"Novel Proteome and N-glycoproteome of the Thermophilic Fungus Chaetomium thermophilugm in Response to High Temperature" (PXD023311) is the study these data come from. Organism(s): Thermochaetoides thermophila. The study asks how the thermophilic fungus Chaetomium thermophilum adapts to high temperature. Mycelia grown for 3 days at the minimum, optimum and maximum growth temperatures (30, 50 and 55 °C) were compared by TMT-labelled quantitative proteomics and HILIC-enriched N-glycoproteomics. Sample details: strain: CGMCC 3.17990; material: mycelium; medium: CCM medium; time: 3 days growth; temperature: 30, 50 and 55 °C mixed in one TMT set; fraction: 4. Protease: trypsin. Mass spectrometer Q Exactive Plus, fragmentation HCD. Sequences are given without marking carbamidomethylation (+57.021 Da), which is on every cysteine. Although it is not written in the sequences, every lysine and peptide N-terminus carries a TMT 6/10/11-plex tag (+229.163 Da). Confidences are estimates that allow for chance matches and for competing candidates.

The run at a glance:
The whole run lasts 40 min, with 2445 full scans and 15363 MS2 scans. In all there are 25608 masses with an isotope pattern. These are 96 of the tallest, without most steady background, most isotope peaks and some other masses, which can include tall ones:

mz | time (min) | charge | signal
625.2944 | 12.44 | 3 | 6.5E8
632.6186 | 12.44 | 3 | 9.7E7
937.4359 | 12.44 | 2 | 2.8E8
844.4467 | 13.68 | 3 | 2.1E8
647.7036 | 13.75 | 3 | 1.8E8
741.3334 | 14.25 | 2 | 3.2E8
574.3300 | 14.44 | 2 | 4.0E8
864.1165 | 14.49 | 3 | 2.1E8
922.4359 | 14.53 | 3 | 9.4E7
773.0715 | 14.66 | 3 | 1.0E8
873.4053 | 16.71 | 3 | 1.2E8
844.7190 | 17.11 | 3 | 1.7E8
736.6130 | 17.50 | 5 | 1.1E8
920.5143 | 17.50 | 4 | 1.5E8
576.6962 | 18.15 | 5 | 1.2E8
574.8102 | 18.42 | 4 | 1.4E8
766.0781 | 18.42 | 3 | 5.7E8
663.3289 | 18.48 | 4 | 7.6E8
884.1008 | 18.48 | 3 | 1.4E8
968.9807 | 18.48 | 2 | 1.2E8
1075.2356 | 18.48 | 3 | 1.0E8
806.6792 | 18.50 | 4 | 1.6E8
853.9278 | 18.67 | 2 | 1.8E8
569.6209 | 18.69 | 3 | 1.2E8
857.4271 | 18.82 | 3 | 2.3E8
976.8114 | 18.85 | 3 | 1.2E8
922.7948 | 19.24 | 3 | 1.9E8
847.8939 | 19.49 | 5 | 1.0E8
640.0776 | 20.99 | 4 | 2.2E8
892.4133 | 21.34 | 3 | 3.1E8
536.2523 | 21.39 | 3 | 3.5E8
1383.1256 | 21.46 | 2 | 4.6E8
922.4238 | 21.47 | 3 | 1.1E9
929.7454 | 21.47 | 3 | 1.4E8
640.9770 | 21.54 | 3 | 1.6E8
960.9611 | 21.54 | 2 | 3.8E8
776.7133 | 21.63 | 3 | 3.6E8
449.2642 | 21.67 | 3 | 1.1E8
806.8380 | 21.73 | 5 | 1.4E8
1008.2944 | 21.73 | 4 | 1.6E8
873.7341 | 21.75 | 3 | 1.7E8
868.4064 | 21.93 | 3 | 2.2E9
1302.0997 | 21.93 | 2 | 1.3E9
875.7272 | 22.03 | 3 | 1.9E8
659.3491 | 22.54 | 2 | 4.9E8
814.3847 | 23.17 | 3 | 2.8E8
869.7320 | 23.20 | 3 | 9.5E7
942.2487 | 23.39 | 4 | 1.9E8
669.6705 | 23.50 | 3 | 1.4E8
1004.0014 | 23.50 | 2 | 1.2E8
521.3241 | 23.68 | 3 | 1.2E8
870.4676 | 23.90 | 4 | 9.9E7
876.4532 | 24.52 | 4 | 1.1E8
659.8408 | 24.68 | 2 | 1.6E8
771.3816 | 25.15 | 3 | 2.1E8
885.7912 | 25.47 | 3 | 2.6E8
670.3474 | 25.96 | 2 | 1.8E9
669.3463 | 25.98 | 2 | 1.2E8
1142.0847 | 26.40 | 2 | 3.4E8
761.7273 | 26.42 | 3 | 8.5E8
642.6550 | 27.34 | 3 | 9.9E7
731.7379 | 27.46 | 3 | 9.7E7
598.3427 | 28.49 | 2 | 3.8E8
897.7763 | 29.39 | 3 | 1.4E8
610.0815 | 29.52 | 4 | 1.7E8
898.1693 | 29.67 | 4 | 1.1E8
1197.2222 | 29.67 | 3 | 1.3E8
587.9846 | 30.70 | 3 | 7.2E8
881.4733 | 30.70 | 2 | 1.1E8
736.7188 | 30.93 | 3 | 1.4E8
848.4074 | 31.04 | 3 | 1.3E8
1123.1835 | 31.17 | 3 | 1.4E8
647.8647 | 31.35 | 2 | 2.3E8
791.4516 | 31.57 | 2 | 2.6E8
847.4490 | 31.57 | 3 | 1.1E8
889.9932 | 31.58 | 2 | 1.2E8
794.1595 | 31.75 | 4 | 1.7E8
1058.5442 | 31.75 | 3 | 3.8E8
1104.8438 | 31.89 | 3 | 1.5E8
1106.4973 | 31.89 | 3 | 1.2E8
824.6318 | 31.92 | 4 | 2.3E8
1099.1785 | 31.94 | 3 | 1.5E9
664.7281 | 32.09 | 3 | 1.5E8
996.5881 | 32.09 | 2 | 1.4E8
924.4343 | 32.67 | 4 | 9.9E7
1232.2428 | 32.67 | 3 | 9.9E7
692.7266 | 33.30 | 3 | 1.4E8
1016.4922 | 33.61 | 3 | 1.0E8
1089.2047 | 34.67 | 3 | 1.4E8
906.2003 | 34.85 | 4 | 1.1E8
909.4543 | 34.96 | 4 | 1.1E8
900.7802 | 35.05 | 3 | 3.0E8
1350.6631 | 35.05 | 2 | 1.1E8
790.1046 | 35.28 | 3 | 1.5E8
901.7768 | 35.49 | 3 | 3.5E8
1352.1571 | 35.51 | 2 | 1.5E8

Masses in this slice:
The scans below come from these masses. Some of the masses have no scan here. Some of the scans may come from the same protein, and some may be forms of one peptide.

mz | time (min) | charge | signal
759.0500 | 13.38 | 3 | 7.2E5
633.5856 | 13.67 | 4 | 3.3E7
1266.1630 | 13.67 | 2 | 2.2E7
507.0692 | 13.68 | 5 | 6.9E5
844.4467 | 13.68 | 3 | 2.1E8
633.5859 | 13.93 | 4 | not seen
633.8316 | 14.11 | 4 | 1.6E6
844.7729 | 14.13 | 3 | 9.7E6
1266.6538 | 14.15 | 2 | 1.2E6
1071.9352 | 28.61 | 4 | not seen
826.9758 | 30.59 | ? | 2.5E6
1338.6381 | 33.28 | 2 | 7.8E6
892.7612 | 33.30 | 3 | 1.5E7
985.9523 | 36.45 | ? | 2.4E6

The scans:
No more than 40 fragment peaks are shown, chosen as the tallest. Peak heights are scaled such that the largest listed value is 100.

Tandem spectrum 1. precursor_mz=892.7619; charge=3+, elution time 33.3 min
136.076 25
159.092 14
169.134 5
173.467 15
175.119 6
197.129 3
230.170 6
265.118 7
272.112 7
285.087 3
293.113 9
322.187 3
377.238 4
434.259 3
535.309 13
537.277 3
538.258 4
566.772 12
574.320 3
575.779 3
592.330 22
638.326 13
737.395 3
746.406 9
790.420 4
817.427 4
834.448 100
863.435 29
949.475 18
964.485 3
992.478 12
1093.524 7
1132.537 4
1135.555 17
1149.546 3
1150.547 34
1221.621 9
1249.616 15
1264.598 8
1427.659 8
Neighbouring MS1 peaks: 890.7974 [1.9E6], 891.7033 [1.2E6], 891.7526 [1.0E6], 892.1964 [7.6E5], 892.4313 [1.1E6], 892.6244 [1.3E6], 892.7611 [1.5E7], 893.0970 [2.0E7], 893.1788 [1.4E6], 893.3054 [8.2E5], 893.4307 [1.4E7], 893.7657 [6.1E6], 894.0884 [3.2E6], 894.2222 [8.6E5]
Shortlist:
  FGTGPGN[+0.9840]ETGVYEWDPVTNTFR at M+2 - 0.60
  FGTGPGNETGVYEWDPVTNTFR at M+3 - 0.30
A deamidated peptide is hard to tell from a heavier isotope of the unmodified one.
Source protein: Glyoxal oxidase-like protein (CTHT_0053960, G0SBL0, Chaetomium thermophilum)
Assigned peaks, taking the likeliest candidate: 834.448 (y7), 136.076 (immonium Y), 592.330 (b4), 949.475 (y8), 1135.555 (y9), 159.092 (immonium W), 535.309 (b3), 638.326 (y5), 746.406 (b6), 293.113 (int. YE), 1427.659 (y11), 1264.598 (y10), 265.118 (int. YE-CO), 230.170 (intact tag), 175.119 (y1), 169.134 (int. PV-CO), 817.427 (y7-NH3), 377.238 (b1), 322.187 (y2), 197.129 (int. PV), 737.395 (y6), 537.277 (y4), 574.320 (b4-H2O), 434.259 (b2)

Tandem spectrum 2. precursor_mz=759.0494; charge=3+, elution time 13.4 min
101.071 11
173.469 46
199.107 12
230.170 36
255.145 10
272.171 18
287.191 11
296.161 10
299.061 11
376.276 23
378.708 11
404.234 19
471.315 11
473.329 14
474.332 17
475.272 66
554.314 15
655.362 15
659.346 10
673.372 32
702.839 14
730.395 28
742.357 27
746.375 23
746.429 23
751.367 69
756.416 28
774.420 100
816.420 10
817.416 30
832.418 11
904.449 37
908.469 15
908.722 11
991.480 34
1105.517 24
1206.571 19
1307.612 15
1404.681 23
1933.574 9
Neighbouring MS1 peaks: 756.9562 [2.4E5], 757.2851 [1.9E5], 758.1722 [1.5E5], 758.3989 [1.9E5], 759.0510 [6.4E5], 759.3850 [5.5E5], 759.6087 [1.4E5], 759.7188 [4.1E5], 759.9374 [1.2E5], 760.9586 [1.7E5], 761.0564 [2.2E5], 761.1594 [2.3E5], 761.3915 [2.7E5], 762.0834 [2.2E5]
Shortlist:
  SSAPTTPPTTNSSASTSQAPR - 0.99
Source protein: Uncharacterized protein (CTHT_0008100, G0RZY8, Chaetomium thermophilum)
Assigned peaks: 774.420 (b6), 751.367 (y15²⁺), 475.272 (b3), 904.449 (y9), 230.170 (intact tag), 991.480 (y10), 673.372 (b5), 817.416 (y8), 756.416 (b6-H2O), 742.357 (y15-H2O²⁺), 1105.517 (y11), 1404.681 (y14), 746.375 (y7), 746.429 (a6), 404.234 (b2), 1206.571 (y12), 272.171 (y2), 655.362 (b5-H2O), 1307.612 (y13), 554.314 (b4-H2O), 702.839 (y14²⁺), 199.107 (int. PT), 101.071 (immonium Q), 255.145 (y2-NH3), 296.161 (int. TPP), 659.346 (y6)

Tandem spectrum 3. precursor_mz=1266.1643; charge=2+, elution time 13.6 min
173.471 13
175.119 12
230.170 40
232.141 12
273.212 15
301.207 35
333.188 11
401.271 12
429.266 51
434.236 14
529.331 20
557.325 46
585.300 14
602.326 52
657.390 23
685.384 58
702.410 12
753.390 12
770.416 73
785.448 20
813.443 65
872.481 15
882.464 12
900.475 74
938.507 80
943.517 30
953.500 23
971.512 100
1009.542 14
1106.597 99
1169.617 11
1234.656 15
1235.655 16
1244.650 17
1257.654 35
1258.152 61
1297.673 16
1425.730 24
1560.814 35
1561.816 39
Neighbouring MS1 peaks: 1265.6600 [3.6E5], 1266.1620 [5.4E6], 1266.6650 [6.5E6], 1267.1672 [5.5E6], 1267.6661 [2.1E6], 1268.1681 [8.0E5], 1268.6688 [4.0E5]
Shortlist:
  AQQQQSAPTQQPAPAPAPATTGR - 0.99
Source protein: SANT SWI3, ADA2, N-coR and TFIIIB'' DNA-binding domain-containing protein (CTHT_0072500, G0SFX6, Chaetomium thermophilum)
Assigned peaks: 971.512 (b7), 1106.597 (y12), 938.507 (y10), 900.475 (b6), 770.416 (y8), 813.443 (b5), 1258.152 (precursor-NH3²⁺ isotope), 685.384 (b4), 602.326 (y6), 429.266 (b2), 557.325 (b3), 230.170 (intact tag), 1561.816 (y16 isotope), 1257.654 (precursor-NH3²⁺), 301.207 (b1), 1560.814 (y16), 943.517 (a7), 1425.730 (b11), 953.500 (b7-H2O), 657.390 (a4), 785.448 (a5), 529.331 (a3), 1235.655 (y13 isotope), 1297.673 (b10), 273.212 (a1), 872.481 (a6), 1234.656 (y13), 1009.542 (y11), 434.236 (y4), 585.300 (y6-NH3), 232.141 (y2), 175.119 (y1), 753.390 (y8-NH3), 882.464 (b6-H2O), 401.271 (a2), 333.188 (y3), 1169.617 (b9)

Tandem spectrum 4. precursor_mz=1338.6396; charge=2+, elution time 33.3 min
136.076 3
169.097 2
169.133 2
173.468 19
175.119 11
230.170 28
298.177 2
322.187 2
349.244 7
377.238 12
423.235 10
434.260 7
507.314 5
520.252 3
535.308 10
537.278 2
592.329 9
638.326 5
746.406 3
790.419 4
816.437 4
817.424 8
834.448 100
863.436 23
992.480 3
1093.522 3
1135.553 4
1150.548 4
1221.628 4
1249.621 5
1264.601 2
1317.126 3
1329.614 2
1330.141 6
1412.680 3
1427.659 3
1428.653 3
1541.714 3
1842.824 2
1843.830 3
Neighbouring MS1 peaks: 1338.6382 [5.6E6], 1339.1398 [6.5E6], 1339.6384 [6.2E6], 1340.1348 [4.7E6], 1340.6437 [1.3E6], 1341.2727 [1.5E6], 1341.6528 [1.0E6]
Shortlist:
  FGTGPGN[+0.9840]ETGVYEWDPVTNTFR at M+2 - 0.50
  FGTGPGNETGVYEWDPVTNTFR at M+3 - 0.40
A deamidated peptide is hard to tell from a heavier isotope of the unmodified one.
Source protein: Glyoxal oxidase-like protein (CTHT_0053960, G0SBL0, Chaetomium thermophilum)
Assigned peaks, taking the likeliest candidate: 834.448 (y7), 230.170 (intact tag), 377.238 (b1), 175.119 (y1), 535.308 (b3), 423.235 (y3), 592.329 (b4), 817.424 (y7-NH3), 349.244 (a1), 434.260 (b2), 507.314 (a3), 638.326 (y5), 816.437 (y7-H2O), 1135.553 (y9), 520.252 (y4-NH3), 1428.653 (y11 isotope), 1427.659 (y11), 746.406 (b6), 136.076 (immonium Y), 1264.601 (y10), 322.187 (y2), 298.177 (int. PVT), 537.278 (y4)

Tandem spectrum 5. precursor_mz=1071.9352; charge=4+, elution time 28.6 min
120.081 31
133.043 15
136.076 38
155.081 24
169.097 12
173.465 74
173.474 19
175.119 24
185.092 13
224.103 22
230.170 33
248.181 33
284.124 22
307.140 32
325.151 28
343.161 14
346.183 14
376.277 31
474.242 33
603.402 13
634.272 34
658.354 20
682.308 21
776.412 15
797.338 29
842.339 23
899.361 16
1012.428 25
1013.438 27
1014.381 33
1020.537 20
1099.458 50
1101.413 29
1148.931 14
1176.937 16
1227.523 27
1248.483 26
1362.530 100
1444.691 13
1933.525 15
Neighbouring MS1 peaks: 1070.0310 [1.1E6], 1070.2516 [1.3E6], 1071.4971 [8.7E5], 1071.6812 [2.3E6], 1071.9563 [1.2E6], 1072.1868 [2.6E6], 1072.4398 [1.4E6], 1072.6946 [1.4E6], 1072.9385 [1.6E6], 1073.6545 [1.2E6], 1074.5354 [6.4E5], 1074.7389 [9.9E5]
Shortlist:
  ECYCGN[+0.9840]SFNPGSTLVAPGECSM[+15.9949]TCMGASSQYCGAGNR at M+1 - 0.90
Source protein: Glyoxal oxidase-like protein (CTHT_0053960, G0SBL0, Chaetomium thermophilum)
Assigned peaks: 1362.530 (b9), 1099.458 (y10), 136.076 (immonium Y), 634.272 (y6), 230.170 (intact tag), 474.242 (y5), 1014.381 (b6), 120.081 (immonium F), 797.338 (y7), 1101.413 (b7), 1227.523 (y12), 1013.438 (y9 isotope), 1248.483 (b8), 1012.428 (y9), 155.081 (int. PG), 175.119 (y1), 842.339 (b4), 284.124 (int. PGE), 682.308 (b3), 899.361 (b5), 133.043 (immonium C(cam)), 346.183 (y3), 1148.931 (y21²⁺), 343.161 (int. PGST), 169.097 (int. AP)

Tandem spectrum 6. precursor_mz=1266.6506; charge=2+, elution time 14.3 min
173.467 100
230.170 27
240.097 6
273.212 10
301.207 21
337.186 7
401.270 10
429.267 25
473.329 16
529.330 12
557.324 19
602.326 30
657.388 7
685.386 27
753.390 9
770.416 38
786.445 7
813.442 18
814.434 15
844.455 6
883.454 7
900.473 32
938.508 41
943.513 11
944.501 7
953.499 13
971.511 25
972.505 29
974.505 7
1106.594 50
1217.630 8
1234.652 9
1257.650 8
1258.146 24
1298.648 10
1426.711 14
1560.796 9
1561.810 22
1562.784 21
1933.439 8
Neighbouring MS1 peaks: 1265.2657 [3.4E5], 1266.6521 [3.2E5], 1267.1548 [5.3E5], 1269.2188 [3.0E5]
Relative to scan 3, this peptide measures about 0.97 Da heavier. Shared peaks include scan 3's b5, b6, b7, y6, y8, y10, y12 and y13. Shifted by that mass: scan 3's b10 to 1298.648, b11 to 1426.711, y16 to 1561.810.
Shortlist:
  AQQQQSAPTQ[+0.9840]QPAPAPAPATTGR - 0.95
Source protein: SANT SWI3, ADA2, N-coR and TFIIIB'' DNA-binding domain-containing protein (CTHT_0072500, G0SFX6, Chaetomium thermophilum)
Assigned peaks: 1106.594 (y12), 938.508 (y10), 770.416 (y8), 900.473 (b6), 602.326 (y6), 972.505 (b7 isotope), 685.386 (b4), 230.170 (intact tag), 971.511 (b7), 429.267 (b2), 1258.146 (precursor-NH3²⁺), 1561.810 (y16), 301.207 (b1), 557.324 (b3), 813.442 (b5), 1426.711 (b11), 953.499 (b7-H2O), 529.330 (a3), 943.513 (a7), 1298.648 (b10), 401.270 (a2), 273.212 (a1), 753.390 (y8-NH3), 1234.652 (y13), 1217.630 (y13-NH3), 1257.650 (precursor-H2O²⁺), 657.388 (a4), 337.186 (int. PAPA), 883.454 (b6-NH3)

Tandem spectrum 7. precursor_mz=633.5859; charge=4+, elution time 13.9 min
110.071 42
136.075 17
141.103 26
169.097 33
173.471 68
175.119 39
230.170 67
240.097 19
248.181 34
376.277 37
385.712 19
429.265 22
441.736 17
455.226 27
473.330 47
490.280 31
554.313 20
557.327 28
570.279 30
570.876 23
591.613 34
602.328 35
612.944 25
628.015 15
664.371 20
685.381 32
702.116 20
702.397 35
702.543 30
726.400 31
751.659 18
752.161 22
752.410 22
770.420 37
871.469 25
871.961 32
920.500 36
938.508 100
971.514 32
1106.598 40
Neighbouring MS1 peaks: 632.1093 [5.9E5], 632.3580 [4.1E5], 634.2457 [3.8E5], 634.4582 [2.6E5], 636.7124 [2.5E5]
Same neutral mass as scan 3, in a different charge state and at about the same time. Recurring here: that scan's b3, b4, b7, y1, y6, y8, y10 and y12.
Shortlist:
  AQQQQSAPTQQPAPAPAPATTGR - 0.90
Source protein: SANT SWI3, ADA2, N-coR and TFIIIB'' DNA-binding domain-containing protein (CTHT_0072500, G0SFX6, Chaetomium thermophilum)
Assigned peaks: 938.508 (y10), 230.170 (intact tag), 1106.598 (y12), 175.119 (y1), 770.420 (y8), 920.500 (y10-H2O), 602.328 (y6), 685.381 (b4), 971.514 (b7), 557.327 (b3), 455.226 (int. PTQQ), 752.410 (y8-H2O), 429.265 (b2), 385.712 (y8²⁺)

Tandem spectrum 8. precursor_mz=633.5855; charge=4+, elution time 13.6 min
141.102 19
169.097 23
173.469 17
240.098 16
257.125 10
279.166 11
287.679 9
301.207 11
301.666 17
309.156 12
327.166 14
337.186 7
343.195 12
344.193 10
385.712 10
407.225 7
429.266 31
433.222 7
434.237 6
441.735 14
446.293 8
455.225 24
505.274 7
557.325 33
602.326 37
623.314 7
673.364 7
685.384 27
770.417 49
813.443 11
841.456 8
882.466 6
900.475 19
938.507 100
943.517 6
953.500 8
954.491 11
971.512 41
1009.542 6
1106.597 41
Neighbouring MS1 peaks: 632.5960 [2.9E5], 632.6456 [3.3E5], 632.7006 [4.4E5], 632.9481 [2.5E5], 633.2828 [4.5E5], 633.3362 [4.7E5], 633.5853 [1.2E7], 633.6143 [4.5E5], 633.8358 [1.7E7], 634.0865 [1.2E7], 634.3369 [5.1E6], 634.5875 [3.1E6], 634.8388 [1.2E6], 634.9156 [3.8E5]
Same neutral mass as scan 3, at another charge and at about the same time. Recurring here: scan 3's b6, b7, y4, y6, y8, y10, y11 and y12.
Shortlist:
  AQQQQSAPTQQPAPAPAPATTGR - 0.99
Source protein: SANT SWI3, ADA2, N-coR and TFIIIB'' DNA-binding domain-containing protein (CTHT_0072500, G0SFX6, Chaetomium thermophilum)
Assigned peaks: 938.507 (y10), 770.417 (y8), 971.512 (b7), 1106.597 (y12), 602.326 (y6), 557.325 (b3), 429.266 (b2), 685.384 (b4), 455.225 (int. PTQQ), 169.097 (int. AP), 141.102 (int. AP-CO), 900.475 (b6), 301.666 (y6²⁺), 327.166 (int. PTQ), 309.156 (int. PTQ-H2O), 301.207 (b1), 813.443 (b5), 954.491 (b7-NH3), 385.712 (y8²⁺), 257.125 (int. QQ), 841.456 (y9), 953.500 (b7-H2O), 623.314 (int. PTQQPA), 673.364 (y7), 337.186 (y7²⁺), 505.274 (y5), 882.466 (b6-H2O), 434.237 (y4), 943.517 (a7), 1009.542 (y11)

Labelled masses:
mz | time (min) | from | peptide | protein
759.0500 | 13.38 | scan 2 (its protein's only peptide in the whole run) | SSAPTTPPTTNSSASTSQAPR | Uncharacterized protein (G0RZY8) (rests on one peptide)
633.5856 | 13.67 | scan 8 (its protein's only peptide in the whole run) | AQQQQSAPTQQPAPAPAPATTGR | SANT SWI3, ADA2, N-coR and TFIIIB'' DNA-binding domain-containing protein (G0SFX6) (rests on one peptide)
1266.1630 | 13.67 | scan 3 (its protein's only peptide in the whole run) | AQQQQSAPTQQPAPAPAPATTGR | SANT SWI3, ADA2, N-coR and TFIIIB'' DNA-binding domain-containing protein (G0SFX6) (rests on one peptide)
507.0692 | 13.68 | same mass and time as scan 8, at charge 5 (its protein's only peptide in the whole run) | AQQQQSAPTQQPAPAPAPATTGR | SANT SWI3, ADA2, N-coR and TFIIIB'' DNA-binding domain-containing protein (G0SFX6) (rests on one peptide)
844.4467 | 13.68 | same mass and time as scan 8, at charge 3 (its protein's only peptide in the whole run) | AQQQQSAPTQQPAPAPAPATTGR | SANT SWI3, ADA2, N-coR and TFIIIB'' DNA-binding domain-containing protein (G0SFX6) (rests on one peptide)
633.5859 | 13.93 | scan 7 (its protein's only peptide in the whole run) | AQQQQSAPTQQPAPAPAPATTGR | SANT SWI3, ADA2, N-coR and TFIIIB'' DNA-binding domain-containing protein (G0SFX6) (rests on one peptide)
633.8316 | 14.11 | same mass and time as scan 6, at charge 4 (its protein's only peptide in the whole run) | AQQQQSAPTQ[+0.9840]QPAPAPAPATTGR | SANT SWI3, ADA2, N-coR and TFIIIB'' DNA-binding domain-containing protein (G0SFX6) (rests on one peptide)
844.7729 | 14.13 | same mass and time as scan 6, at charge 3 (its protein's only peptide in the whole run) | AQQQQSAPTQ[+0.9840]QPAPAPAPATTGR | SANT SWI3, ADA2, N-coR and TFIIIB'' DNA-binding domain-containing protein (G0SFX6) (rests on one peptide)
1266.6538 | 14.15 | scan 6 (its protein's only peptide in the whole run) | AQQQQSAPTQ[+0.9840]QPAPAPAPATTGR | SANT SWI3, ADA2, N-coR and TFIIIB'' DNA-binding domain-containing protein (G0SFX6) (rests on one peptide)
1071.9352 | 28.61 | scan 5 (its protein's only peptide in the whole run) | ECYCGN[+0.9840]SFNPGSTLVAPGECSM[+15.9949]TCMGASSQYCGAGNR at M+1 | Glyoxal oxidase-like protein (G0SBL0) (rests on one peptide)
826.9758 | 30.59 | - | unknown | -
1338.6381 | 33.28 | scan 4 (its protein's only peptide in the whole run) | FGTGPGN[+0.9840]ETGVYEWDPVTNTFR at M+2 (uncertain) | Glyoxal oxidase-like protein (G0SBL0) (rests on one peptide)
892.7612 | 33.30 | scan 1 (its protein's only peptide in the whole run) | FGTGPGN[+0.9840]ETGVYEWDPVTNTFR at M+2 (uncertain) | Glyoxal oxidase-like protein (G0SBL0) (rests on one peptide)
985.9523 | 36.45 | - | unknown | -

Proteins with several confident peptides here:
- Scans 1, 4 and 5: 2 peptides of Glyoxal oxidase-like protein (CTHT_0053960, G0SBL0, Chaetomium thermophilum). These scans cover residues 313-349 and 638-659 of its 1111 residues.